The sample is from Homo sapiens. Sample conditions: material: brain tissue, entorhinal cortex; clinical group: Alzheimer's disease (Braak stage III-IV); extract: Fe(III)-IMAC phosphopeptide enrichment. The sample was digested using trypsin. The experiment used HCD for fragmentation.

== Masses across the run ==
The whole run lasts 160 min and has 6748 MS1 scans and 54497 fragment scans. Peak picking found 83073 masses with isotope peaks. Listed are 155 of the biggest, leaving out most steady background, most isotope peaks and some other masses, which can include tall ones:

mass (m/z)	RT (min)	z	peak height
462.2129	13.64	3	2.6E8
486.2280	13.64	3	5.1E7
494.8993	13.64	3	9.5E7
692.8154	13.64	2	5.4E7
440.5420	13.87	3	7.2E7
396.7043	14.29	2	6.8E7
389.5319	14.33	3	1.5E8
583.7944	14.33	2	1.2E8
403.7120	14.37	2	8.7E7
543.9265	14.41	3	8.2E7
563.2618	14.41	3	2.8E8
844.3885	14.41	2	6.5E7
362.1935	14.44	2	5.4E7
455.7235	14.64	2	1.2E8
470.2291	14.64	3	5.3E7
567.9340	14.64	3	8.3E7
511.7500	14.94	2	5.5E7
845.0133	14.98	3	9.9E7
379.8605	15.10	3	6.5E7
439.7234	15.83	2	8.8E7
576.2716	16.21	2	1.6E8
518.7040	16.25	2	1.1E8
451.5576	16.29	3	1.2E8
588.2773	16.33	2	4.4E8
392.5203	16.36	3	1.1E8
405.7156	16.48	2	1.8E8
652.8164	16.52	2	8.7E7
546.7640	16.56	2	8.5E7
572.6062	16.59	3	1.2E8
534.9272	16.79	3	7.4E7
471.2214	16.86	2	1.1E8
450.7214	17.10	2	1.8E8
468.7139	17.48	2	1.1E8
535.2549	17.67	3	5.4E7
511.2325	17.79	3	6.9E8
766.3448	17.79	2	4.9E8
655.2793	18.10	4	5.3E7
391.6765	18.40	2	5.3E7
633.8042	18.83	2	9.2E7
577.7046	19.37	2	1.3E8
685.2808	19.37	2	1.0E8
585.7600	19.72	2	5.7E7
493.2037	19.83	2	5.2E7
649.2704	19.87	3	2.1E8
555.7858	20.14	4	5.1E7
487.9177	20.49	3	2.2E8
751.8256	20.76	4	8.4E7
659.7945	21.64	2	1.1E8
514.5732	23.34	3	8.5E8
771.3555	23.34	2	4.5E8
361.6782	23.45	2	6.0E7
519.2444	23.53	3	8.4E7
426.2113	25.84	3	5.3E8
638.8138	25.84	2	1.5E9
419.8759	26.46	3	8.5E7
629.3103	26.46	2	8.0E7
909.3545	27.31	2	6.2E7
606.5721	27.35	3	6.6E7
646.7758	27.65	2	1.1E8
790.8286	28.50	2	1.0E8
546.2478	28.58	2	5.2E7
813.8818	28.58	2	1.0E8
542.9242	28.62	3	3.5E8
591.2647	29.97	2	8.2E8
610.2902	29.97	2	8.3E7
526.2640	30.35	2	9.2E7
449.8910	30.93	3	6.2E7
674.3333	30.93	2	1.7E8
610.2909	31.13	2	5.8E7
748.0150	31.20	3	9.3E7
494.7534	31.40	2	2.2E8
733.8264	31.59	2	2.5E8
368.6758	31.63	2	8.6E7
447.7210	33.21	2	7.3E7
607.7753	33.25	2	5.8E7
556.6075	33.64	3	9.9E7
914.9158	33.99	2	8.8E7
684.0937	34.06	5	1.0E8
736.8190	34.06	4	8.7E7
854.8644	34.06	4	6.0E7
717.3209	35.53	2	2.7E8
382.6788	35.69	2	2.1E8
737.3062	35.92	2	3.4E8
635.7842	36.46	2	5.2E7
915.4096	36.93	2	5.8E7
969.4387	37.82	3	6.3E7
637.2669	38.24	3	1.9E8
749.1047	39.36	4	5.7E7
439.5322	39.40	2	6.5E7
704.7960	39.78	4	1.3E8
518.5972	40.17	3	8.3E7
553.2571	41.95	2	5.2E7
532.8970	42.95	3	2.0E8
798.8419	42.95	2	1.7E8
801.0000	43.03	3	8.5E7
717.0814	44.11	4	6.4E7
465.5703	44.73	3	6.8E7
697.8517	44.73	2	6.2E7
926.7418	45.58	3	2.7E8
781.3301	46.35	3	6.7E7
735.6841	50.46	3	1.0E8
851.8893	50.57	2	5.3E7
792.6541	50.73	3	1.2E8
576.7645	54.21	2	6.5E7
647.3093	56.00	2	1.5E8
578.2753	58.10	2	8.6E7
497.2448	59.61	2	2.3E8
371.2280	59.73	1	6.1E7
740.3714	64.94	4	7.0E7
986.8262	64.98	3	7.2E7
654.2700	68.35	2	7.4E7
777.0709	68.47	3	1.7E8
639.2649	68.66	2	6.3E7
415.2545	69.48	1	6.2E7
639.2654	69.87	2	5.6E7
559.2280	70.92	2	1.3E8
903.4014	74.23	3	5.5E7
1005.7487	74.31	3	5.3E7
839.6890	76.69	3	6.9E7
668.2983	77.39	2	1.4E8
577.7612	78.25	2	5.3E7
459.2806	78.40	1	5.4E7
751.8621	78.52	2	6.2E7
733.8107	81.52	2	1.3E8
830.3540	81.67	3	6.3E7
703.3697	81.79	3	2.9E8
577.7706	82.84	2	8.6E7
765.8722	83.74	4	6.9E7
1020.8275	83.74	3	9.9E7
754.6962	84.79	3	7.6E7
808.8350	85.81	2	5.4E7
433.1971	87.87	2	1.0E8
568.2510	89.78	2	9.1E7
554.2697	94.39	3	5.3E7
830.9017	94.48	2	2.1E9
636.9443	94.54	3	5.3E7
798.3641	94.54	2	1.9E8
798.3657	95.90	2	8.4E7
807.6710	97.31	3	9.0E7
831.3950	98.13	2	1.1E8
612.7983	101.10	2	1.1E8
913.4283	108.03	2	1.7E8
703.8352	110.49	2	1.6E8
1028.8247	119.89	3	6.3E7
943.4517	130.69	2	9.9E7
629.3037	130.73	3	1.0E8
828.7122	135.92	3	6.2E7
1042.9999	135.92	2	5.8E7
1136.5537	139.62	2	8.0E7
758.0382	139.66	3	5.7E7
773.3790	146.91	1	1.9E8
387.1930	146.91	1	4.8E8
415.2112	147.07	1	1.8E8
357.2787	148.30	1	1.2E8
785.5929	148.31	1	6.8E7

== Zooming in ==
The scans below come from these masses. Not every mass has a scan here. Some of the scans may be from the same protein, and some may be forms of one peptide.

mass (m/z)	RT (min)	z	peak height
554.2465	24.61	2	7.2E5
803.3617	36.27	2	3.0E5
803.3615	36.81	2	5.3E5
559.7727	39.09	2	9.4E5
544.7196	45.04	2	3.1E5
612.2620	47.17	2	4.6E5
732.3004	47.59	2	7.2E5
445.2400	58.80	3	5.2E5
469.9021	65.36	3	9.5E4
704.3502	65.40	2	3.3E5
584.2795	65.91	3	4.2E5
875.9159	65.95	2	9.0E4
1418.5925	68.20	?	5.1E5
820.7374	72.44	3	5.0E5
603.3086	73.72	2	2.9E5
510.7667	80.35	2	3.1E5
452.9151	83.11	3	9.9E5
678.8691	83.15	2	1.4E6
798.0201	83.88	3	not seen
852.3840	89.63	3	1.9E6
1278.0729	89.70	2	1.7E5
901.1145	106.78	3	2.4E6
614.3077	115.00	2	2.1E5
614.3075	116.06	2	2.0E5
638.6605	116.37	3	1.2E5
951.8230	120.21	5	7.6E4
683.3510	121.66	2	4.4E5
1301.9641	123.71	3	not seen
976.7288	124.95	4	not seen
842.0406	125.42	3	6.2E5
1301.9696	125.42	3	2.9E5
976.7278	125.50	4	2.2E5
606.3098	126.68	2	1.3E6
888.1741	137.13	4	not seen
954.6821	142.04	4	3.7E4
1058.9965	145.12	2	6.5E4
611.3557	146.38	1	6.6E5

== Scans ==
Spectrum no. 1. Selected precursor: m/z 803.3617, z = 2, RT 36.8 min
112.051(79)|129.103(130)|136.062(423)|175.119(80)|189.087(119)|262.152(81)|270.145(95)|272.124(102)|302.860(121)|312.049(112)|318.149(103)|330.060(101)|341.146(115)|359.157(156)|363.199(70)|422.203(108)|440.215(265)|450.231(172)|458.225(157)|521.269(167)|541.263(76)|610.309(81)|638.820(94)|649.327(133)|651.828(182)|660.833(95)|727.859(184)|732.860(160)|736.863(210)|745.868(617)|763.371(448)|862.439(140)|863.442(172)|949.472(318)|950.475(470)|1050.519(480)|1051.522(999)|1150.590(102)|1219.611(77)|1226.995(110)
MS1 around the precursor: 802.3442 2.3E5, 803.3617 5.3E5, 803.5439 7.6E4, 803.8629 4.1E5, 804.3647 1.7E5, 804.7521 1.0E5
Putative peptide: TSTS[Phospho]VTSVNQASTSR
Match probability: 0.55
Other candidates: TST[Phospho]SVTSVNQASTSR, 0.40
The fragments leave the site open.
Source protein: Gamma-aminobutyric acid type B receptor subunit 2 (GABBR2, O75899)
Annotation (first sequence):
mz,ion
175.119,y1
189.087,b2
262.152,y2
272.124,b3-H2O
359.157,b4-H3PO4
363.199,y3
450.231,y4
458.225,b5-H3PO4
521.269,y5
649.327,y6
763.371,y7
862.439,y8
949.472,y9
1050.519,y10

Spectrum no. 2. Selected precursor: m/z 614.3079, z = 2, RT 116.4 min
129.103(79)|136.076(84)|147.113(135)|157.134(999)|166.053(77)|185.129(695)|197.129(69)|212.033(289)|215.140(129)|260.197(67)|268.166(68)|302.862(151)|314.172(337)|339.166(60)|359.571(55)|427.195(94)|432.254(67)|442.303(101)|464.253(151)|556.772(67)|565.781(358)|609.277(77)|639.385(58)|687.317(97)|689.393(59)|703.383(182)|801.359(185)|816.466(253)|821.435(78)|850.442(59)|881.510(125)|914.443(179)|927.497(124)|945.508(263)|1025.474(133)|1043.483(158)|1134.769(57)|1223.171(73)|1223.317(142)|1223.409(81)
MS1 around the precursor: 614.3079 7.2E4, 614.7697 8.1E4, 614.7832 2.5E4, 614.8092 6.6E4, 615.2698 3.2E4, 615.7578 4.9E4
Putative peptide: ALELNM[Oxidation]LS[Phospho]LK
Match probability: 0.99
Source protein: Phosphoserine aminotransferase (PSAT1, Q9Y617)
Annotation:
mz,ion
129.103,y1-H2O
147.113,y1
157.134,a2
185.129,b2
260.197,y2
314.172,b3
427.195,y3
442.303,y4-H3PO4
687.317,y5
703.383,y6-H3PO4
801.359,y6
816.466,y7-H3PO4
850.442,y7-CH4SO
914.443,y7
945.508,y8-H3PO4
1025.474,y8-H2O
1043.483,y8

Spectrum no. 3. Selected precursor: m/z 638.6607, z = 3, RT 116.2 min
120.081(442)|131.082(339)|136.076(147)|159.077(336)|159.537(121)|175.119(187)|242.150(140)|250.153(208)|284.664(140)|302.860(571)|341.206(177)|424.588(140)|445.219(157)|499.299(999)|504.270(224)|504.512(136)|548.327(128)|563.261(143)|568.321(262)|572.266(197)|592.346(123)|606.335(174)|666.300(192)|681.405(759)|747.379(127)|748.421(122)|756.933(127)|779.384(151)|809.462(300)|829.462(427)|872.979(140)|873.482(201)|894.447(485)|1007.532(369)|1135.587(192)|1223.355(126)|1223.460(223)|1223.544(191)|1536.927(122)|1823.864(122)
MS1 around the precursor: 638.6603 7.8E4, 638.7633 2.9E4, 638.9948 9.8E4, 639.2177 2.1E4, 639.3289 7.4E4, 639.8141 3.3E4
Putative peptide: ASFSRPTFLQLS[Phospho]PGGLR
Match probability: 0.99
Source protein: Protein phosphatase 1J (PPM1J, Q5JR12)
Annotation:
mz,ion
120.081,imm F
131.082,a2
159.077,b2
175.119,y1
242.150,int LQ
250.153,y5 2+
284.664,y6-H3PO4 2+
341.206,y7-H3PO4 2+
445.219,y8-H2O 2+
499.299,y5
504.270,b9 2+
568.321,y6-H3PO4
666.300,y6
681.405,y7-H3PO4
747.379,b7
779.384,y7
809.462,y8-H3PO4
829.462,y15-H3PO4 2+
872.979,y16-H3PO4 2+
873.482,y16-H3PO4 2+ iso1
894.447,b8
1007.532,b9
1135.587,b10

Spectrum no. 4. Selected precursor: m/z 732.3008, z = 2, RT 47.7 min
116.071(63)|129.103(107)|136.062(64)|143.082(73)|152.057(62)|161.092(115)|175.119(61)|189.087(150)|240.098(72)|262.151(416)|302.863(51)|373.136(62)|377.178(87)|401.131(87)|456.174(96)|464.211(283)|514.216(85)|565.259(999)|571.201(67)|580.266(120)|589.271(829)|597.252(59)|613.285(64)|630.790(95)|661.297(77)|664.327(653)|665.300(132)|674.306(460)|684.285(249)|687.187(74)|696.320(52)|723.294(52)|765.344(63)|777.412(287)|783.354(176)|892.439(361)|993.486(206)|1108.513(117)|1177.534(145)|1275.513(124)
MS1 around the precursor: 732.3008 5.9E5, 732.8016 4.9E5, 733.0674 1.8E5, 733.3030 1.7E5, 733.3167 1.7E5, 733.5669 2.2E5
Putative peptide: STS[Phospho]DTDLVTSDSR
Match probability: 0.99
Source protein: E3 ubiquitin-protein ligase HECW1 (HECW1, Q76N89)
Annotation:
mz,ion
161.092,a2
175.119,y1
189.087,b2
262.151,y2
373.136,b4-H3PO4
377.178,y3
464.211,y4
565.259,y5
589.271,y11-H3PO4 2+
664.327,y6
687.187,b6
723.294,p-H2O 2+
777.412,y7
892.439,y8
993.486,y9
1108.513,y10
1177.534,y11-H3PO4
1275.513,y11

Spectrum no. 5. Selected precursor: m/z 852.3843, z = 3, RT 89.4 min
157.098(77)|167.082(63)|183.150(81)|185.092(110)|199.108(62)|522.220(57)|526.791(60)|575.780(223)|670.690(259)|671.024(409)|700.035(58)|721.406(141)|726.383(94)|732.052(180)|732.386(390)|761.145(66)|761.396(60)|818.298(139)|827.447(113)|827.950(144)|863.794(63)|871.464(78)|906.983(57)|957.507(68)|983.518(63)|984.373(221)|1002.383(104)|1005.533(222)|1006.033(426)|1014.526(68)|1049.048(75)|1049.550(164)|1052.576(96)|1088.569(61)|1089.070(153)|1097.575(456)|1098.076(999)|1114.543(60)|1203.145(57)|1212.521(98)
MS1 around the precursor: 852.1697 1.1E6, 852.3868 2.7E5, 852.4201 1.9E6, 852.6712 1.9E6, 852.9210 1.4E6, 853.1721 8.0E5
Putative peptide: YSEPEQQEGASAGAPSPTLELAS[Phospho]R
Match probability: 0.25
Other candidates: YSEPEQQEGASAGAPS[Phospho]PTLELASR, 0.20; something unlisted, 0.55
The fragments leave the site open.
Source protein: BTB/POZ domain-containing protein KCTD12 (KCTD12, Q96CX2), if the peptide is right
Annotation (first sequence):
mz,ion
526.791,y10-H3PO4 2+
575.780,y10 2+
1052.576,y10-H3PO4

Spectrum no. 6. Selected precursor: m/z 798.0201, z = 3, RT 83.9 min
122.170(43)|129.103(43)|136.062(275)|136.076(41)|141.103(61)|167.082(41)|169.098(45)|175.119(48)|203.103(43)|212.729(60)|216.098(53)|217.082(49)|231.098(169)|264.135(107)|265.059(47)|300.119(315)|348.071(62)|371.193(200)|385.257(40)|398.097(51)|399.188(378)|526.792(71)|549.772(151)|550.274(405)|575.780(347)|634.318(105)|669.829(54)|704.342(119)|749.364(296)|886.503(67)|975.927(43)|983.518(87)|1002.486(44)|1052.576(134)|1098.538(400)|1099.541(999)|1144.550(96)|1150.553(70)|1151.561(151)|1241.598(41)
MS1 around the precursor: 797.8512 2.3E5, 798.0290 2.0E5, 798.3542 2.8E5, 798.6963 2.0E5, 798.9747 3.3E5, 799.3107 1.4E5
Putative peptide: SEPEQQEGASAGAPS[Phospho]PTLELASR
Match probability: 0.55
Other candidates: something unlisted, 0.45
Source protein: BTB/POZ domain-containing protein KCTD12 (KCTD12, Q96CX2), if the peptide is right
Annotation:
mz,ion
175.119,y1
217.082,b2
526.792,y10-H3PO4 2+
575.780,y10 2+
886.503,y8
1052.576,y10-H3PO4
1150.553,y10

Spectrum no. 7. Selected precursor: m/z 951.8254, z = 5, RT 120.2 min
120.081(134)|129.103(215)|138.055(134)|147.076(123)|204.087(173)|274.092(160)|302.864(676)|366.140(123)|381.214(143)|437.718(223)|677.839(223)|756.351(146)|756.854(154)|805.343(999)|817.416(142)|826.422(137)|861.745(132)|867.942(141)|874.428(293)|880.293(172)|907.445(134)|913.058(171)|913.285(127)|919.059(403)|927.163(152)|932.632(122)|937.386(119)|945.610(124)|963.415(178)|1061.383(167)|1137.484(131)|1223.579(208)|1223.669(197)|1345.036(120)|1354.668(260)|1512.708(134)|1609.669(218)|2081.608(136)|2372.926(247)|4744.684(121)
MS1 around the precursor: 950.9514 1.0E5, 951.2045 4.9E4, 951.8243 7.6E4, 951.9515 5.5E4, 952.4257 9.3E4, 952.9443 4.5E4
Putative peptide: no reliable match

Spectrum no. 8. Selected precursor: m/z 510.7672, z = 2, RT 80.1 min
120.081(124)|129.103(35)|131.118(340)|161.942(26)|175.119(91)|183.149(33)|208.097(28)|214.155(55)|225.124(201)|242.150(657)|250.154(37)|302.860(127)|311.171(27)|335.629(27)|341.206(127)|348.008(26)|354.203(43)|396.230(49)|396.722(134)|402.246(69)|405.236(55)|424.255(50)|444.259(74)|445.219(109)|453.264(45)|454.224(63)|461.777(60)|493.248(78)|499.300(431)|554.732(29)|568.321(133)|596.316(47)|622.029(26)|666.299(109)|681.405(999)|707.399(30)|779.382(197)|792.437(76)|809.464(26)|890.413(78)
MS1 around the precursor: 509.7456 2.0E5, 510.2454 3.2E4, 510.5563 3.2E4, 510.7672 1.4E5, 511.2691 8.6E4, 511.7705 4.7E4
Against scan 3, the neutral mass is about 893.44 Da lighter. The peaks in common include scan 3's y1, y5, y5 2+, y6 and y7. Moved by the same mass: scan 3's b10 to 242.150 (b2 here).
Putative peptide: LQLS[Phospho]PGGLR
Match probability: 0.99
Source protein: Protein phosphatase 1J (PPM1J, Q5JR12)
Annotation:
mz,ion
175.119,y1
214.155,a2
225.124,b2-NH3
242.150,b2
250.154,y5 2+
341.206,y7-H3PO4 2+
402.246,y4
405.236,y8-H3PO4 2+
424.255,b4-H3PO4
445.219,y8-H2O 2+
454.224,y8 2+
461.777,p-H3PO4 2+
499.300,y5
568.321,y6-H3PO4
666.299,y6
681.405,y7-H3PO4
779.382,y7
809.464,y8-H3PO4
890.413,y8-NH3

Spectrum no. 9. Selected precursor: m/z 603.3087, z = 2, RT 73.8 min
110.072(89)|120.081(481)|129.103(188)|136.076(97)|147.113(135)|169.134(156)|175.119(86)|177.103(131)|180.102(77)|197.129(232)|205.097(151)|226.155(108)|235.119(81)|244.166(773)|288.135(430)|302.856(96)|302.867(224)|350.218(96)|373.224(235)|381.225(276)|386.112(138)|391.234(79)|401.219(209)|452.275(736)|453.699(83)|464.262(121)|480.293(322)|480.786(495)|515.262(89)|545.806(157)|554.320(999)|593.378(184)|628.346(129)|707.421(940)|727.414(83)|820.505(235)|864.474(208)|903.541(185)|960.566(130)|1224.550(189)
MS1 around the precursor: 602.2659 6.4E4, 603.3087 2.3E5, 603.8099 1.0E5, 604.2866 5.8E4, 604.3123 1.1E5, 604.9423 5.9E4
Putative peptide: FGT[Phospho]INIVHPK
Match probability: 0.99
Source protein: Phosphoserine aminotransferase (PSAT1, Q9Y617)
Annotation:
mz,ion
110.072,imm H
120.081,imm F
129.103,y1-H2O
147.113,y1
177.103,a2
205.097,b2
226.155,y2-H2O
235.119,int HP
244.166,y2
288.135,b3-H3PO4
350.218,int IVH
381.225,y3
386.112,b3
401.219,b4-H3PO4
452.275,y8-H3PO4 2+
464.262,int NIVH
480.293,y4
480.786,y9-H3PO4 2+
515.262,b5-H3PO4
554.320,p-H3PO4 2+
593.378,y5
628.346,b6-H3PO4
707.421,y6
727.414,b7-H3PO4
820.505,y7
864.474,b8-H3PO4
903.541,y8-H3PO4
960.566,y9-H3PO4

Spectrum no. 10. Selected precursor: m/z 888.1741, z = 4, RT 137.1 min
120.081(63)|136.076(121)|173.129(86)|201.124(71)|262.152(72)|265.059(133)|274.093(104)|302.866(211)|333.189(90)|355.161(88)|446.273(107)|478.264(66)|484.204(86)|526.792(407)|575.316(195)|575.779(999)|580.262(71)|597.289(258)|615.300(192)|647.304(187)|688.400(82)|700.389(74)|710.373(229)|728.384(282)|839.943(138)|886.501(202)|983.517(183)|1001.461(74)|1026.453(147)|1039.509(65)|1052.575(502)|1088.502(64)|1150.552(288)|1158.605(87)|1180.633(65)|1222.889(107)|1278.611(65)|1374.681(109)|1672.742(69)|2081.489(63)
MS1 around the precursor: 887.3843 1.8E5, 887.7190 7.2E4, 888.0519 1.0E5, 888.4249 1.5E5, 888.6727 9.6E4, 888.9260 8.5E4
Putative peptide: SLGDELLPLGYSEPEQQEGASAGAPS[Phospho]PTLELASR
Match probability: 0.90
Source protein: BTB/POZ domain-containing protein KCTD12 (KCTD12, Q96CX2)
Annotation:
mz,ion
136.076,imm Y
173.129,a2
201.124,b2
262.152,y2
265.059,int PS[Phospho]
333.189,y3
355.161,b4-H2O
446.273,y4
478.264,y9-H3PO4 2+
484.204,b5-H2O
526.792,y10-H3PO4 2+
575.316,y5
575.779,y10 2+
597.289,b6-H2O
615.300,b6
647.304,int PLGYSE
688.400,y6
700.389,a7
710.373,b7-H2O
728.384,b7
886.501,y8
1039.509,y21-H3PO4 2+
1052.575,y10-H3PO4
1088.502,y21 2+
1150.552,y10
1158.605,b11
1180.633,y12-H3PO4
1278.611,y12
1374.681,b13

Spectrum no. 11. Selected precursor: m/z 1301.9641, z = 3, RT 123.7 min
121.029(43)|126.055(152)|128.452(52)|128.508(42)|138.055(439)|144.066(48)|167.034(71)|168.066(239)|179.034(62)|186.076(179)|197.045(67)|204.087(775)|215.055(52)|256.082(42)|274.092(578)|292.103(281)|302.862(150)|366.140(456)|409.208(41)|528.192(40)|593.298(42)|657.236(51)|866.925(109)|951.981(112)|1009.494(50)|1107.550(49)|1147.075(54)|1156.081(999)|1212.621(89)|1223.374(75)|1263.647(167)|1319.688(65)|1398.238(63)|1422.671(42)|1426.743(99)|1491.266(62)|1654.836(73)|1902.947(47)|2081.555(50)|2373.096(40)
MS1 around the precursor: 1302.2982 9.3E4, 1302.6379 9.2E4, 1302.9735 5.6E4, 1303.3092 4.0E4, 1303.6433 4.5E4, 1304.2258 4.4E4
Putative peptide: SIQTS[Phospho]PTEEGGVLTLPPVDGLPGRPPC[Carbamidomethyl]PPGAESGPQTK
Match probability: 0.30
Other candidates: S[Phospho]IQTSPTEEGGVLTLPPVDGLPGRPPC[Carbamidomethyl]PPGAESGPQTK, 0.20; SIQT[Phospho]SPTEEGGVLTLPPVDGLPGRPPC[Carbamidomethyl]PPGAESGPQTK, 0.05; something unlisted, 0.45
The fragments leave the site open.
Source protein: Formin-2 (FMN2, Q9NZ56), if the peptide is right
Annotation (first sequence):
mz,ion
409.208,y8 2+
866.925,y17 2+
951.981,y19 2+
1009.494,y20 2+
1107.550,y22 2+
1147.075,y23-H2O 2+
1156.081,y23 2+
1212.621,y24 2+
1319.688,y26 2+
1422.671,y14
1902.947,y19

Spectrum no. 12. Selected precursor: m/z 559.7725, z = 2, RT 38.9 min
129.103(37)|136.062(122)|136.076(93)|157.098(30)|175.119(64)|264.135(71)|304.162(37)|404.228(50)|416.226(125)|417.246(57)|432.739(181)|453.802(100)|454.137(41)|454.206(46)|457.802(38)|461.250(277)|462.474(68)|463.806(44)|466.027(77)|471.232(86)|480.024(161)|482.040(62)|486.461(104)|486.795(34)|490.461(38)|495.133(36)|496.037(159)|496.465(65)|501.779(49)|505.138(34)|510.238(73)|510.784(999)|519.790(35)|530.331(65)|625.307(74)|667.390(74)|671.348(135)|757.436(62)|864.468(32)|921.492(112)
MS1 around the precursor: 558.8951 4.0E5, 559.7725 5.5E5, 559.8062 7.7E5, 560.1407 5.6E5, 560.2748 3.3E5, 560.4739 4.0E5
Putative peptide: VGGS[Phospho]AHLLER
Match probability: 0.99
Source protein: Formin-2 (FMN2, Q9NZ56)
Annotation:
mz,ion
129.103,a2
157.098,b2
175.119,y1
304.162,y2
404.228,y7-H3PO4 2+
417.246,y3
432.739,y8-H3PO4 2+
461.250,y9-H3PO4 2+
510.238,y9 2+
510.784,p-H3PO4 2+
530.331,y4
667.390,y5
864.468,y8-H3PO4
921.492,y9-H3PO4

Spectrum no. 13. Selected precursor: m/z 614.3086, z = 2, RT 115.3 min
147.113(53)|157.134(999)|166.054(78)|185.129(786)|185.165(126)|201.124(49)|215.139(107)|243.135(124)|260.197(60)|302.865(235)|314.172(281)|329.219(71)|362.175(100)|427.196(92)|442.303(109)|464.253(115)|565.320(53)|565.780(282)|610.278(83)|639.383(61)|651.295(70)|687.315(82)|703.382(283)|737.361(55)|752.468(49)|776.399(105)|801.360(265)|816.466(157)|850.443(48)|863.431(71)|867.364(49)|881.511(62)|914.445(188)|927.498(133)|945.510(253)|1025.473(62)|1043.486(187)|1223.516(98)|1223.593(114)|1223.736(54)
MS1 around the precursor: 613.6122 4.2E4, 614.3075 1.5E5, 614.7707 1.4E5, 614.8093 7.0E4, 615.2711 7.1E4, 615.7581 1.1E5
The same precursor as scan 2. Shared peaks include that scan's b3, y1, y2, y3, y5, y6, y7 and y8.
Putative peptide: ALELNM[Oxidation]LS[Phospho]LK
Match probability: 0.99
Source protein: Phosphoserine aminotransferase (PSAT1, Q9Y617)
Annotation:
mz,ion
147.113,y1
157.134,a2
185.129,b2
215.139,int LE-CO
243.135,int LE
260.197,y2
314.172,b3
329.219,y3-H3PO4
427.196,y3
442.303,y4-H3PO4
565.320,p-H3PO4 2+
687.315,y5
703.382,y6-H3PO4
737.361,y6-CH4SO
801.360,y6
816.466,y7-H3PO4
850.443,y7-CH4SO
914.445,y7
945.510,y8-H3PO4
1025.473,y8-H2O
1043.486,y8

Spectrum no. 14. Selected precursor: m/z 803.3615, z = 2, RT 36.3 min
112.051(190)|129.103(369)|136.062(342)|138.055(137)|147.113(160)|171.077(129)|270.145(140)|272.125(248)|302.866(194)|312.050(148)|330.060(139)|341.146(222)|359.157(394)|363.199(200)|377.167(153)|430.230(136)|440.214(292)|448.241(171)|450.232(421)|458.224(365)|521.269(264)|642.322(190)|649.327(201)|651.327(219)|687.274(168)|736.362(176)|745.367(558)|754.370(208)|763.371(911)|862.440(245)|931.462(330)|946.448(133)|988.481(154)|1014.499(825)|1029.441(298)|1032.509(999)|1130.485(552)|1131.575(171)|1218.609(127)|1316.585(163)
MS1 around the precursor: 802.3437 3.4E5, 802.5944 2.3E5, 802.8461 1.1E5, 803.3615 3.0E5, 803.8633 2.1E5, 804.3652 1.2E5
Putative peptide: TSTSVTS[Phospho]VNQASTSR
Match probability: 0.99
Source protein: Gamma-aminobutyric acid type B receptor subunit 2 (GABBR2, O75899)
Annotation:
mz,ion
171.077,b2-H2O
272.125,b3-H2O
359.157,b4-H2O
363.199,y3
377.167,b4
450.232,y4
458.224,b5-H2O
521.269,y5
649.327,y6
745.367,b8-H3PO4
754.370,p-H3PO4 2+
763.371,y7
862.440,y8
931.462,y9-H3PO4
1029.441,y9
1032.509,y10-H3PO4
1130.485,y10
1131.575,y11-H3PO4
1218.609,y12-H3PO4
1316.585,y12

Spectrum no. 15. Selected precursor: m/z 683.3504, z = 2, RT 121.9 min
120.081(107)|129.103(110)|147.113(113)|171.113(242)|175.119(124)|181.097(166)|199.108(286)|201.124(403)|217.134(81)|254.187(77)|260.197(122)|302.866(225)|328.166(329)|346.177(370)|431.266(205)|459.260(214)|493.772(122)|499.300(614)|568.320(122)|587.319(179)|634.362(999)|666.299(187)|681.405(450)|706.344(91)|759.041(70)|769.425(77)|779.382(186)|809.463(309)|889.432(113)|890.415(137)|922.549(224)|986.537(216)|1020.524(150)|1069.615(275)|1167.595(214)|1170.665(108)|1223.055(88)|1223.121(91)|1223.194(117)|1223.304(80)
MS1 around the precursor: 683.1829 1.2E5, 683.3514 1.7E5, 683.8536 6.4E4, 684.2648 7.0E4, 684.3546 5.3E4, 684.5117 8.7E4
Against scan 8, this peptide measures about 345.17 Da heavier. The peaks in common include scan 8's y1, y5, y6 and y7. Moved by the same mass: scan 8's b2 to 587.319 (b5 here).
Putative peptide: PTFLQLS[Phospho]PGGLR
Match probability: 0.99
Source protein: Protein phosphatase 1J (PPM1J, Q5JR12)
Annotation:
mz,ion
120.081,imm F
171.113,a2
175.119,y1
181.097,b2-H2O
199.108,b2
328.166,b3-H2O
346.177,b3
431.266,a4
459.260,b4
499.300,y5
568.320,y6-H3PO4
587.319,b5
634.362,p-H3PO4 2+
666.299,y6
681.405,y7-H3PO4
769.425,b7-H3PO4
779.382,y7
809.463,y8-H3PO4
889.432,y8-H2O
890.415,y8-NH3
922.549,y9-H3PO4
1020.524,y9
1069.615,y10-H3PO4
1167.595,y10
1170.665,y11-H3PO4

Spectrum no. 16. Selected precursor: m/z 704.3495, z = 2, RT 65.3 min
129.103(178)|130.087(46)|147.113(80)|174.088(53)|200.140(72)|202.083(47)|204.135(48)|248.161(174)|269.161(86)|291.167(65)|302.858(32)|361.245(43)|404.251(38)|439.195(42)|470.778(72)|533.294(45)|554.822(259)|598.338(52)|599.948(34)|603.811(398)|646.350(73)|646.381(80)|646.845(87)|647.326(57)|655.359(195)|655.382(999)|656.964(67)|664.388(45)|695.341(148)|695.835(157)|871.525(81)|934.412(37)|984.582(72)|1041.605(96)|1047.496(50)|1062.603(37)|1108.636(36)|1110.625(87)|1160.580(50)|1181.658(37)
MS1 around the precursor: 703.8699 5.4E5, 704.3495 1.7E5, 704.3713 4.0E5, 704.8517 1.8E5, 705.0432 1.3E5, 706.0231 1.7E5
Putative peptide: NSPAS[Phospho]PLKELSGK
Match probability: 0.99
Source protein: A-kinase anchor protein 10, mitochondrial (AKAP10, O43572)
Annotation:
mz,ion
129.103,y1-H2O
130.087,y1-NH3
147.113,y1
174.088,a2
202.083,b2
204.135,y2
291.167,y3
404.251,y4
439.195,b5-H3PO4
470.778,y9-H3PO4 2+
533.294,y5
554.822,y11-H3PO4 2+
598.338,y12-H3PO4 2+
603.811,y11 2+
647.326,y12 2+
655.359,p-H3PO4 2+
695.341,p-H2O 2+
695.835,p-NH3 2+
871.525,y8
1108.636,y11-H3PO4

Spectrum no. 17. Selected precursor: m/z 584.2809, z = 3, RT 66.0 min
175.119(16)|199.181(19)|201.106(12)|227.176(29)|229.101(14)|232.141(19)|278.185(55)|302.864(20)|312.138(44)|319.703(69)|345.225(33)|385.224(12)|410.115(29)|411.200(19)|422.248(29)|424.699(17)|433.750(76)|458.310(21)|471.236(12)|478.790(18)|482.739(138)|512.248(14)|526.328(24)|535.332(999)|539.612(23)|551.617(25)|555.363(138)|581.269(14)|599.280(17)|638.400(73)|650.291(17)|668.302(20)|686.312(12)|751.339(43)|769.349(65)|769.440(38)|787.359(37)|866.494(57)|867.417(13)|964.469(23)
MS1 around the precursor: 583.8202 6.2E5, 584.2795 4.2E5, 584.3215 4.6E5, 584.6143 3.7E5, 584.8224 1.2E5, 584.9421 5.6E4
Putative peptide: ATHTTSSTPMT[Phospho]PLLGR
Match probability: 0.99
Source protein: Voltage-dependent L-type calcium channel subunit beta-4 (CACNB4, O00305)
Annotation:
mz,ion
175.119,y1
199.181,int LL-CO
201.106,int PM-CO
227.176,int LL
229.101,int PM
232.141,y2
278.185,y5 2+
319.703,y6-H3PO4 2+
345.225,y3
385.224,y7-H3PO4 2+
410.115,int PMT[Phospho]
411.200,b4
433.750,y8-H3PO4 2+
458.310,y4
482.739,y8 2+
512.248,b5
551.617,p-H3PO4 3+
555.363,y5
581.269,b6-H2O
599.280,b6
638.400,y6-H3PO4
668.302,b7-H2O
686.312,b7
751.339,b14-H2O 2+
769.349,b8-H2O
769.440,y7-H3PO4
787.359,b8
866.494,y8-H3PO4
867.417,y7
964.469,y8

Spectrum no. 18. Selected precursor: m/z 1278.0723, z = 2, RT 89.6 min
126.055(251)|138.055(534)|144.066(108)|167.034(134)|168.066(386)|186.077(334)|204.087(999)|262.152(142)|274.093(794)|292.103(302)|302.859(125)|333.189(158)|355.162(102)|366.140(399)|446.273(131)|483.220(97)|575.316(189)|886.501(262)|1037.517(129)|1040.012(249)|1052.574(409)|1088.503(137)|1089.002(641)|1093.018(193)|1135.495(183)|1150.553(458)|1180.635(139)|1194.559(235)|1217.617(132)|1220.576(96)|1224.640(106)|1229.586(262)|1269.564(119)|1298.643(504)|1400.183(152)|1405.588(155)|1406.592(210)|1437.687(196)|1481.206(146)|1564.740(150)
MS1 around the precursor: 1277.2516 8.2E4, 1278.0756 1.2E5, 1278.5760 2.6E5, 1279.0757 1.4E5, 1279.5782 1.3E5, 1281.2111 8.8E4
Compared with scan 10, the neutral mass is about 994.54 Da lighter. Recurring here: scan 10's y2, y3, y4, y5, y8, y10 and y21 2+.
Putative peptide: YSEPEQQEGASAGAPS[Phospho]PTLELASR
Match probability: 0.90
Source protein: BTB/POZ domain-containing protein KCTD12 (KCTD12, Q96CX2)
Annotation:
mz,ion
262.152,y2
333.189,y3
355.162,int PEQ
446.273,y4
483.220,int PEQQ
575.316,y5
886.501,y8
1052.574,y10-H3PO4
1088.503,y21 2+
1150.553,y10
1180.635,y12-H3PO4
1269.564,p-NH3 2+
1405.588,b14
1406.592,b14 iso1
1564.740,y16

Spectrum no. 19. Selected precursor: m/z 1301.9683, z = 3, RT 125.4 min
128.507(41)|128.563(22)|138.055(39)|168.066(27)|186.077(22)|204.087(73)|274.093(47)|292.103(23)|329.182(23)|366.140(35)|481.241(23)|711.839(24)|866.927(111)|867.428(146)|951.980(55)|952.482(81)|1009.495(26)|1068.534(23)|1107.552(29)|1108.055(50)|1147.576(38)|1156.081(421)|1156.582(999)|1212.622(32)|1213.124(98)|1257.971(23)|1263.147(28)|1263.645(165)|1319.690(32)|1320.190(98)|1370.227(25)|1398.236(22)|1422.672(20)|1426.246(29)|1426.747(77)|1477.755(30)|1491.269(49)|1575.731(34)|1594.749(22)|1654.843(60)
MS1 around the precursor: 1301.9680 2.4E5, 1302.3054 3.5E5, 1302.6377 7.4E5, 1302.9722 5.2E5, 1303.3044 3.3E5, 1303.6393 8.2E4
Putative peptide: SIQTS[Phospho]PTEEGGVLTLPPVDGLPGRPPC[Carbamidomethyl]PPGAESGPQTK
Match probability: 0.70
Other candidates: SIQT[Phospho]SPTEEGGVLTLPPVDGLPGRPPC[Carbamidomethyl]PPGAESGPQTK, 0.10; SIQTSPT[Phospho]EEGGVLTLPPVDGLPGRPPC[Carbamidomethyl]PPGAESGPQTK, 0.05
The fragments leave the site open.
Source protein: Formin-2 (FMN2, Q9NZ56)
Annotation (first sequence):
mz,ion
329.182,b3
711.839,y14 2+
866.927,y17 2+
867.428,y17 2+ iso1
951.980,y19 2+
952.482,y19 2+ iso1
1009.495,y20 2+
1068.534,y11
1107.552,y22 2+
1108.055,y22 2+ iso1
1147.576,y23-NH3 2+
1156.081,y23 2+
1156.582,y23 2+ iso1
1212.622,y24 2+
1263.147,y25 2+
1319.690,y26 2+
1422.672,y14
1426.246,y29 2+
1426.747,y29 2+ iso1
1575.731,b15-H2O

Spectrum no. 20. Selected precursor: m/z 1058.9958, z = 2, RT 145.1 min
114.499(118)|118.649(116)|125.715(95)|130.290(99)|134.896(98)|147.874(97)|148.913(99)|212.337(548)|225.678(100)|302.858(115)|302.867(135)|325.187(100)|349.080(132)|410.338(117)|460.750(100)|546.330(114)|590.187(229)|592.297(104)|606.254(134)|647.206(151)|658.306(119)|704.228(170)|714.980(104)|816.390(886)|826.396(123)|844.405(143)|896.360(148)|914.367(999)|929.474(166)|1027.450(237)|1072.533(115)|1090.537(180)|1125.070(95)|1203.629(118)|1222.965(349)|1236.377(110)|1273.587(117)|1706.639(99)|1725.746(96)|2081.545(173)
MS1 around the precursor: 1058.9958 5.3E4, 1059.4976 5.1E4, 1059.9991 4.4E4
Putative peptide: LGSGDDISVFVIPLGGPGSYS[Phospho]
Match probability: 0.85
Other candidates: something unlisted, 0.15
Source protein: Protein phosphatase 1J (PPM1J, Q5JR12)
Annotation:
mz,ion
325.187,int PLGG
349.080,y2
590.187,y5
606.254,y7-H3PO4
647.206,y6
658.306,b7
704.228,y7
816.390,y9-H3PO4
826.396,b9-H2O
844.405,b9
896.360,y9-H2O
914.367,y9
929.474,y10-H3PO4
1027.450,y10
1072.533,b11-H2O
1090.537,b11
1203.629,b12
1273.587,y12

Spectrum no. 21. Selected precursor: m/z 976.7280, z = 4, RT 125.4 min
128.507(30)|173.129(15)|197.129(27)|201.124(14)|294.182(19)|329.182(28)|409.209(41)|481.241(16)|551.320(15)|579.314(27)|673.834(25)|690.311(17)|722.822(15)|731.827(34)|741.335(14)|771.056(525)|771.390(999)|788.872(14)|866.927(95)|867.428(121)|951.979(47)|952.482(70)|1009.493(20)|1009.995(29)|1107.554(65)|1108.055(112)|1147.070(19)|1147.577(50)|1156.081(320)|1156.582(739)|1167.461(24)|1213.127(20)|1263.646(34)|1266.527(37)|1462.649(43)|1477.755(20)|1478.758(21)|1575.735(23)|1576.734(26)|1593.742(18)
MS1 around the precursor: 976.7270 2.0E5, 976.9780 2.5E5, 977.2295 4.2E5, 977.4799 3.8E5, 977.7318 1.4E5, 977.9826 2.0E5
Putative peptide: SIQTS[Phospho]PTEEGGVLTLPPVDGLPGRPPC[Carbamidomethyl]PPGAESGPQTK
Match probability: 0.70
Other candidates: SIQT[Phospho]SPTEEGGVLTLPPVDGLPGRPPC[Carbamidomethyl]PPGAESGPQTK, 0.10; SIQTSPT[Phospho]EEGGVLTLPPVDGLPGRPPC[Carbamidomethyl]PPGAESGPQTK, 0.05
The fragments leave the site open.
Source protein: Formin-2 (FMN2, Q9NZ56)
Annotation (first sequence):
mz,ion
173.129,a2
201.124,b2
294.182,int PPV
329.182,b3
409.209,y8 2+
579.314,int PPVDGL
771.056,y23 3+
771.390,y23 3+ iso1
866.927,y17 2+
867.428,y17 2+ iso1
951.979,y19 2+
952.482,y19 2+ iso1
1009.493,y20 2+
1009.995,y20 2+ iso1
1107.554,y22 2+
1108.055,y22 2+ iso1
1147.070,y23-H2O 2+
1147.577,y23-NH3 2+
1156.081,y23 2+
1156.582,y23 2+ iso1
1167.461,b11
1266.527,b12
1462.649,b14-H2O
1575.735,b15-H2O
1576.734,b15-H2O iso1
1593.742,b15

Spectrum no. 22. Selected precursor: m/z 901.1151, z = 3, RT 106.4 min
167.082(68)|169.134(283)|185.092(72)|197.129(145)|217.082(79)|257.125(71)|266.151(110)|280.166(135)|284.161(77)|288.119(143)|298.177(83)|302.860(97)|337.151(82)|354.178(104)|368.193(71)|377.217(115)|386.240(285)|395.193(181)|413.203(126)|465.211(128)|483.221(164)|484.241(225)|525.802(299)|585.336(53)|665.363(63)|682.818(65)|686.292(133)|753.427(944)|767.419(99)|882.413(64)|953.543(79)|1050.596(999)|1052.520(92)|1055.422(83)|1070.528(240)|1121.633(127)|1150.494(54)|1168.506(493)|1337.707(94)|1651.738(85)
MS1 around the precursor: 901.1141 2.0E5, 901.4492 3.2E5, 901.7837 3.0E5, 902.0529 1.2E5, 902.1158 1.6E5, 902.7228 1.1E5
Putative peptide: EPQQPPS[Phospho]PGGLPVSEAPSLPAAQPAAK
Match probability: 0.90
Source protein: Formin-2 (FMN2, Q9NZ56)
Annotation:
mz,ion
167.082,int PS-H2O
169.134,int PV-CO
185.092,int PS
197.129,int PV
217.082,int SE
257.125,int QQ
266.151,int PVS-H2O
280.166,int PSL-H2O
284.161,int PVS
288.119,int SEA
298.177,int PSL
337.151,b3-H2O
354.178,int PQQ
368.193,int PAAQ
377.217,y8 2+
386.240,y4
413.203,int PVSE
465.211,b4-H2O
483.221,b4
484.241,int PVSEA
525.802,y11 2+
585.336,y6
753.427,y8
767.419,y16 2+
953.543,y10
1050.596,y11
1052.520,y22-H2O 2+
1055.422,b10
1070.528,b11-H3PO4
1121.633,y12
1150.494,b11-H2O
1168.506,b11
1337.707,y14
1651.738,b16

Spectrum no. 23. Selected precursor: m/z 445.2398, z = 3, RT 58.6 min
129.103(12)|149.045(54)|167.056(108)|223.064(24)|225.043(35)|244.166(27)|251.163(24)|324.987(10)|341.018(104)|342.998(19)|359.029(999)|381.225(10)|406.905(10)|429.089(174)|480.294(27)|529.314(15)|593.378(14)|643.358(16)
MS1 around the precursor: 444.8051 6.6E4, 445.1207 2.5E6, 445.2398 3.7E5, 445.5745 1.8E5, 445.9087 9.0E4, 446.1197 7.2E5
Relative to scan 9, this peptide measures about 128.09 Da heavier. Shared peaks include scan 9's y2, y3, y4 and y5.
Putative peptide: KFGT[Phospho]INIVHPK
Match probability: 0.90
Source protein: Phosphoserine aminotransferase (PSAT1, Q9Y617)
Annotation:
mz,ion
129.103,y1-H2O
244.166,y2
381.225,y3
480.294,y4
529.314,b5-H3PO4
593.378,y5
643.358,b6-H3PO4

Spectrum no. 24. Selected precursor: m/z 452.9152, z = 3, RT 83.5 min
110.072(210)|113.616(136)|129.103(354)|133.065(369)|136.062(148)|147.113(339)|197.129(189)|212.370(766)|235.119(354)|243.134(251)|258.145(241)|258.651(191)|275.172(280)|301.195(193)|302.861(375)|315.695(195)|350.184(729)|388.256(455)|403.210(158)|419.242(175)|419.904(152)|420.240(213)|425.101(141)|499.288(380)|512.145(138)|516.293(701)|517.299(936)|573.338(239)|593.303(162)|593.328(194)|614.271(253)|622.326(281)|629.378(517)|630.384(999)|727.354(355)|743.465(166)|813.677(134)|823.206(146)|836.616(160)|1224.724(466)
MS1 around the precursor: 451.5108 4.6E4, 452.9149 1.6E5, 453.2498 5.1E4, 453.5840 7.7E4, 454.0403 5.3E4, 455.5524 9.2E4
Putative peptide: LPHS[Phospho]VLLEIQK
Match probability: 0.99
Source protein: Phosphoserine aminotransferase (PSAT1, Q9Y617)
Annotation:
mz,ion
110.072,imm H
129.103,y1-H2O
147.113,y1
235.119,int PH
243.134,int LE
258.145,y2-NH3
258.651,b5-H3PO4 2+
275.172,y2
315.695,y5 2+
388.256,y3
499.288,y4-H2O
516.293,b5-H3PO4
517.299,y4
573.338,y10-H3PO4 2+
614.271,b5
622.326,y10 2+
629.378,b6-H3PO4
630.384,y5
727.354,b6
743.465,y6

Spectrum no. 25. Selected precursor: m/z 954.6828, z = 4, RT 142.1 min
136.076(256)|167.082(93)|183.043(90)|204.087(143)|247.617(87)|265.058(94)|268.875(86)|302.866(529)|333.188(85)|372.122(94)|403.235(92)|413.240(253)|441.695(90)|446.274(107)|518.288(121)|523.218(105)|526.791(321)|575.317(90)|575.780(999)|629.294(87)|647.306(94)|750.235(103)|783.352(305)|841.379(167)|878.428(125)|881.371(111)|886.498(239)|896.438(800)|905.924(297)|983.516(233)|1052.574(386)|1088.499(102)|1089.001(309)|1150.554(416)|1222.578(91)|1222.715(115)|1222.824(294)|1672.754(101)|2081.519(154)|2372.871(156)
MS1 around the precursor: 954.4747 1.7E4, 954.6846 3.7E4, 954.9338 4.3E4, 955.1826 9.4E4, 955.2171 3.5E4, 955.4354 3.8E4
Relative to scan 10, the neutral mass is about 266.03 Da heavier. The peaks in common include scan 10's y3, y4, y5, y8, y10, y10 2+ and y21 2+.
Putative peptide: EGS[Phospho]LGDELLPLGYSEPEQQEGASAGAPS[Phospho]PTLELASR
Match probability: 0.60
Other candidates: something unlisted, 0.40
Source protein: BTB/POZ domain-containing protein KCTD12 (KCTD12, Q96CX2), if the peptide is right
Annotation:
mz,ion
136.076,imm Y
265.058,int PS[Phospho]
333.188,y3
446.274,y4
526.791,y10-H3PO4 2+
575.317,y5
575.780,y10 2+
647.306,int PLGYSE
750.235,b7-H2O
783.352,b8-H3PO4
886.498,y8
896.438,b9-H3PO4
1052.574,y10-H3PO4
1088.499,y21 2+
1150.554,y10

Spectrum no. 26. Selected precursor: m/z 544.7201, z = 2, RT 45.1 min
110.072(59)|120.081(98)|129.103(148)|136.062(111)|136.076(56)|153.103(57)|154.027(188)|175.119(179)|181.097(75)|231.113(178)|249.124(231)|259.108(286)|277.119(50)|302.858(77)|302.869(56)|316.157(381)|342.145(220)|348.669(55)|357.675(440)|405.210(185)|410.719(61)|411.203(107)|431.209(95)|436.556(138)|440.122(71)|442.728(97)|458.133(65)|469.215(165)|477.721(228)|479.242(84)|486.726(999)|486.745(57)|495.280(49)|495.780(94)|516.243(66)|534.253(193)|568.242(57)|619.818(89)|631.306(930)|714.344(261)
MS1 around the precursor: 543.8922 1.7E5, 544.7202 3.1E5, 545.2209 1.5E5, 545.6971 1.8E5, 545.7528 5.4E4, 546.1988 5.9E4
Putative peptide: EFT[Phospho]PETER
Match probability: 0.99
Source protein: Protein phosphatase 1J (PPM1J, Q5JR12) (or a close relative)
Annotation:
mz,ion
120.081,imm F
175.119,y1
249.124,a2
259.108,b2-H2O
277.119,b2
316.157,y5 2+
357.675,y6-H3PO4 2+
405.210,y3
431.209,y7-H3PO4 2+
440.122,b3-H2O
458.133,b3
516.243,y4-H2O
534.253,y4
631.306,y5
714.344,y6-H3PO4

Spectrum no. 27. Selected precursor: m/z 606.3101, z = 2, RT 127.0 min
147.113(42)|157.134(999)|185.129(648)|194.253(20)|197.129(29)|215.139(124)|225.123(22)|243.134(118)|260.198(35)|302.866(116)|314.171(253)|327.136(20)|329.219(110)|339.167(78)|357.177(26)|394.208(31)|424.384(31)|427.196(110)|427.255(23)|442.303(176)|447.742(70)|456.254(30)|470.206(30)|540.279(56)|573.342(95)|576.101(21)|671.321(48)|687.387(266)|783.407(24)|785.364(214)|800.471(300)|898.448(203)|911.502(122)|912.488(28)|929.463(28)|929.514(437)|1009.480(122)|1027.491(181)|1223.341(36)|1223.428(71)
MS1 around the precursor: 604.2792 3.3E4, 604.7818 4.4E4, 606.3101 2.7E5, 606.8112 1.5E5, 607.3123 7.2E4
Compared with scan 2, this peptide measures about 16.00 Da lighter. The peaks in common include that scan's b2, b3, y1, y2 and y3. Shifted by that mass: scan 2's y5 to 671.321, y6 to 785.364, y7 to 898.448, y8 to 1027.491.
Putative peptide: ALELNMLS[Phospho]LK
Match probability: 0.99
Source protein: Phosphoserine aminotransferase (PSAT1, Q9Y617)
Annotation:
mz,ion
147.113,y1
157.134,a2
185.129,b2
215.139,int LE-CO
225.123,int LE-H2O
243.134,int LE
260.198,y2
314.171,b3
329.219,y3-H3PO4
339.167,int ELN-H2O
357.177,int ELN
427.196,y3
427.255,b4
442.303,y4-H3PO4
540.279,y4
573.342,y5-H3PO4
671.321,y5
687.387,y6-H3PO4
785.364,y6
800.471,y7-H3PO4
898.448,y7
929.514,y8-H3PO4
1009.480,y8-H2O
1027.491,y8

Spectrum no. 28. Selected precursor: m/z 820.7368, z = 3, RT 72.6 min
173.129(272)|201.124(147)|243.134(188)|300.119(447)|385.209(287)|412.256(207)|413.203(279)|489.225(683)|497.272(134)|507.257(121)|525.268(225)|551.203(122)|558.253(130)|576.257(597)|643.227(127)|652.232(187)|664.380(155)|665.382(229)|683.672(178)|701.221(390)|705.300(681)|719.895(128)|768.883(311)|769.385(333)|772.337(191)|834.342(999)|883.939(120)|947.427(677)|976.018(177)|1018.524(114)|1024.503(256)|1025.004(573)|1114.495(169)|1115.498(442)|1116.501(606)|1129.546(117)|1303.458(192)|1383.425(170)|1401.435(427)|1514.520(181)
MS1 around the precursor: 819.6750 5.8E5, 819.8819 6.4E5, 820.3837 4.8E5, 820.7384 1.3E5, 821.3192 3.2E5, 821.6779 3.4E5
Putative peptide: SPDLPNAASAPPAAAPEAPRS[Phospho]PPAK
Match probability: 0.60
Other candidates: something unlisted, 0.40
Source protein: Protein phosphatase 1J (PPM1J, Q5JR12), if the peptide is right
Annotation:
mz,ion
201.124,y2-NH3
300.119,b3
385.209,a4
412.256,y4
413.203,b4
719.895,y15-H3PO4 2+
768.883,y15 2+
769.385,y15 2+ iso1
1024.503,y21 2+
1025.004,y21 2+ iso1
1129.546,y10

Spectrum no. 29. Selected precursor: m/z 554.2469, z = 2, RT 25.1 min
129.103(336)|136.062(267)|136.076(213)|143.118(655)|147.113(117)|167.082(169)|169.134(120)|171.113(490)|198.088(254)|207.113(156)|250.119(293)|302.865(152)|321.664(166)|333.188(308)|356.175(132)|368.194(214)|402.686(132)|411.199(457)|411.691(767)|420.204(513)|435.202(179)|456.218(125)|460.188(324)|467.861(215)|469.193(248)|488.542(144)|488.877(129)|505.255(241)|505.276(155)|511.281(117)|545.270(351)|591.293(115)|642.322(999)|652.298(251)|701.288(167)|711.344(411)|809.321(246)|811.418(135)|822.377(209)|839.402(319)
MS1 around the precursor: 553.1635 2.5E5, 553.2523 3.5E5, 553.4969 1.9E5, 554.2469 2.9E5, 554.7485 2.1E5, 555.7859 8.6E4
Putative peptide: AVQS[Phospho]PPDTGR
Match probability: 0.99
Source protein: Protein phosphatase 1J (PPM1J, Q5JR12)
Annotation:
mz,ion
143.118,a2
171.113,b2
321.664,y6 2+
333.188,y3
356.175,y7-H3PO4 2+
368.194,b4-H3PO4
420.204,y8-H3PO4 2+
460.188,y8-H2O 2+
469.193,y8 2+
505.255,p-H3PO4 2+
545.270,y5
642.322,y6
711.344,y7-H3PO4
809.321,y7
839.402,y8-H3PO4

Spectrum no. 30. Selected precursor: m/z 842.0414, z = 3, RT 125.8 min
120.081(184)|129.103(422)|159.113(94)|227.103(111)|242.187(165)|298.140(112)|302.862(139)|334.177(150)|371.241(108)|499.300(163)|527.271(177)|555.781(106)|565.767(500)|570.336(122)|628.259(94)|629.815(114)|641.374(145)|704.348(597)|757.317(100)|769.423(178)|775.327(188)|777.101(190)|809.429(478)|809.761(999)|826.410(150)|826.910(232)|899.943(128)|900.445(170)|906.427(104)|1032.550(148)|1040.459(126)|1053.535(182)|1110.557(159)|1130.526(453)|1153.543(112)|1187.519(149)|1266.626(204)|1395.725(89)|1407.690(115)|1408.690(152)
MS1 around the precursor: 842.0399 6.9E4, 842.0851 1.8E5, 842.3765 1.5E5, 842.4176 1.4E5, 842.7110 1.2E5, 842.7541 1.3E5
Putative peptide: DS[Phospho]PSSTAFPFPEAGPGEEAAGAPVR
Match probability: 0.50
Other candidates: DSPS[Phospho]STAFPFPEAGPGEEAAGAPVR, 0.15; DSPSS[Phospho]TAFPFPEAGPGEEAAGAPVR, 0.15; DSPSST[Phospho]AFPFPEAGPGEEAAGAPVR, 0.05
The fragments leave the site open.
Source protein: Formin-2 (FMN2, Q9NZ56)
Annotation (first sequence):
mz,ion
120.081,imm F
298.140,int PEA
371.241,y3
499.300,y5
527.271,y11 2+
555.781,y12 2+
570.336,y6
628.259,b7-H3PO4
641.374,y7
704.348,y15 2+
775.327,b8-H3PO4
826.410,y17 2+
826.910,y17 2+ iso1
899.943,y18 2+
900.445,y18 2+ iso1
1053.535,y11
1110.557,y12
1407.690,y15
1408.690,y15 iso1

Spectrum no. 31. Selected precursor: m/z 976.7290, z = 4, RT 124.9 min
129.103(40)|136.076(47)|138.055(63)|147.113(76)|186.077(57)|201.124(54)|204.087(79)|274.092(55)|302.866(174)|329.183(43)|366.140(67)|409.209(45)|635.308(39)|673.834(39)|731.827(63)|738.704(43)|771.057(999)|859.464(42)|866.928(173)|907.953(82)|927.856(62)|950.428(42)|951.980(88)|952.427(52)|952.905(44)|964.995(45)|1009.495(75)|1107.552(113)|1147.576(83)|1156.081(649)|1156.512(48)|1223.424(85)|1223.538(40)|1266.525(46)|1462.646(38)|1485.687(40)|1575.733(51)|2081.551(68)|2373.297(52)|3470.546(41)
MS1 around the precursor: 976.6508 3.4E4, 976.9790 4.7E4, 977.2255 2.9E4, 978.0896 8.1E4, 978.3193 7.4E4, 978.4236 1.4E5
Putative peptide: SIQTS[Phospho]PTEEGGVLTLPPVDGLPGRPPC[Carbamidomethyl]PPGAESGPQTK
Match probability: 0.70
Other candidates: SIQTSPT[Phospho]EEGGVLTLPPVDGLPGRPPC[Carbamidomethyl]PPGAESGPQTK, 0.10; SIQT[Phospho]SPTEEGGVLTLPPVDGLPGRPPC[Carbamidomethyl]PPGAESGPQTK, 0.10
The fragments leave the site open.
Source protein: Formin-2 (FMN2, Q9NZ56)
Annotation (first sequence):
mz,ion
129.103,y1-H2O
147.113,y1
201.124,b2
329.183,b3
409.209,y8 2+
738.704,y22 3+
771.057,y23 3+
866.928,y17 2+
951.980,y19 2+
1009.495,y20 2+
1107.552,y22 2+
1147.576,y23-NH3 2+
1156.081,y23 2+
1266.525,b12
1462.646,b14-H2O
1575.733,b15-H2O

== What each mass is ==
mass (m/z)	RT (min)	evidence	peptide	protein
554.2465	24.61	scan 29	AVQS[Phospho]PPDTGR	PPM1J
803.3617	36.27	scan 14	TSTSVTS[Phospho]VNQASTSR	GABBR2
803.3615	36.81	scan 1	TSTS[Phospho]VTSVNQASTSR (site uncertain)	GABBR2
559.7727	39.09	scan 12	VGGS[Phospho]AHLLER	FMN2
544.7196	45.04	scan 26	EFT[Phospho]PETER	PPM1J (or a close relative)
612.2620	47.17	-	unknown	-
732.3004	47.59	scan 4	STS[Phospho]DTDLVTSDSR	HECW1
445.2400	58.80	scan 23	KFGT[Phospho]INIVHPK	PSAT1
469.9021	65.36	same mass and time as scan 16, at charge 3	NSPAS[Phospho]PLKELSGK	AKAP10
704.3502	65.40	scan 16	NSPAS[Phospho]PLKELSGK	AKAP10
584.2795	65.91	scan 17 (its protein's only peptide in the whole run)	ATHTTSSTPMT[Phospho]PLLGR	CACNB4 (rests on one peptide)
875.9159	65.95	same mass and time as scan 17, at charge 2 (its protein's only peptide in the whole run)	ATHTTSSTPMT[Phospho]PLLGR	CACNB4 (rests on one peptide)
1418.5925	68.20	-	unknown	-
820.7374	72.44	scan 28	SPDLPNAASAPPAAAPEAPRS[Phospho]PPAK (uncertain)	PPM1J, if the peptide is right
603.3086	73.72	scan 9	FGT[Phospho]INIVHPK	PSAT1
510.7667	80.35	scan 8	LQLS[Phospho]PGGLR	PPM1J
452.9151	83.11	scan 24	LPHS[Phospho]VLLEIQK	PSAT1
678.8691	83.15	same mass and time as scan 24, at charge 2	LPHS[Phospho]VLLEIQK	PSAT1
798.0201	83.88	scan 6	SEPEQQEGASAGAPS[Phospho]PTLELASR (uncertain)	KCTD12, if the peptide is right
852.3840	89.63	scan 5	YSEPEQQEGASAGAPSPTLELAS[Phospho]R (only a guess)	KCTD12, if the peptide is right
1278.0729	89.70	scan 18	YSEPEQQEGASAGAPS[Phospho]PTLELASR	KCTD12
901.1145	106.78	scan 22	EPQQPPS[Phospho]PGGLPVSEAPSLPAAQPAAK	FMN2
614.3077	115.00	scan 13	ALELNM[Oxidation]LS[Phospho]LK	PSAT1
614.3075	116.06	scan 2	ALELNM[Oxidation]LS[Phospho]LK	PSAT1
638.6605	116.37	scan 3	ASFSRPTFLQLS[Phospho]PGGLR	PPM1J
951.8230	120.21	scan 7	unknown	-
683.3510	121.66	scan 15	PTFLQLS[Phospho]PGGLR	PPM1J
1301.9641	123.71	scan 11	SIQTS[Phospho]PTEEGGVLTLPPVDGLPGRPPC[Carbamidomethyl]PPGAESGPQTK (only a guess)	FMN2, if the peptide is right
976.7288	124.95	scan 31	SIQTS[Phospho]PTEEGGVLTLPPVDGLPGRPPC[Carbamidomethyl]PPGAESGPQTK (site uncertain)	FMN2
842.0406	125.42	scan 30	DS[Phospho]PSSTAFPFPEAGPGEEAAGAPVR (site uncertain)	FMN2
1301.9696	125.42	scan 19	SIQTS[Phospho]PTEEGGVLTLPPVDGLPGRPPC[Carbamidomethyl]PPGAESGPQTK (site uncertain)	FMN2
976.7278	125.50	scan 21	SIQTS[Phospho]PTEEGGVLTLPPVDGLPGRPPC[Carbamidomethyl]PPGAESGPQTK (site uncertain)	FMN2
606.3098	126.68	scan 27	ALELNMLS[Phospho]LK	PSAT1
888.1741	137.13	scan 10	SLGDELLPLGYSEPEQQEGASAGAPS[Phospho]PTLELASR	KCTD12
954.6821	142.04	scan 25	EGS[Phospho]LGDELLPLGYSEPEQQEGASAGAPS[Phospho]PTLELASR (uncertain)	KCTD12, if the peptide is right
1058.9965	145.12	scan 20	LGSGDDISVFVIPLGGPGSYS[Phospho]	PPM1J
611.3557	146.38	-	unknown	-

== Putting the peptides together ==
- Scans 2, 9, 13, 23, 24 and 27: 4 peptides of Phosphoserine aminotransferase (PSAT1, Q9Y617). These scans cover residues 17-27, 117-127 and 324-333 of its 370 residues.
- Scans 3, 8, 15, 20, 26 and 29: 6 peptides of Protein phosphatase 1J (PPM1J, Q5JR12). These scans cover residues 65-81, 90-99, 296-303 and 485-505 of its 505 residues. 1 of the peptides could also come from a close relative. Scan 28 may belong here too.
- Scans 10 and 18: 2 peptides of BTB/POZ domain-containing protein KCTD12 (KCTD12, Q96CX2). These scans cover residues 151-184 of its 325 residues. Scans 5, 6 and 25 may belong here too.
- Scans 12, 19, 21, 22, 30 and 31: 4 peptides of Formin-2 (FMN2, Q9NZ56). These scans cover residues 289-340, 496-505 and 743-780 of its 1722 residues. Scan 11 may belong here too.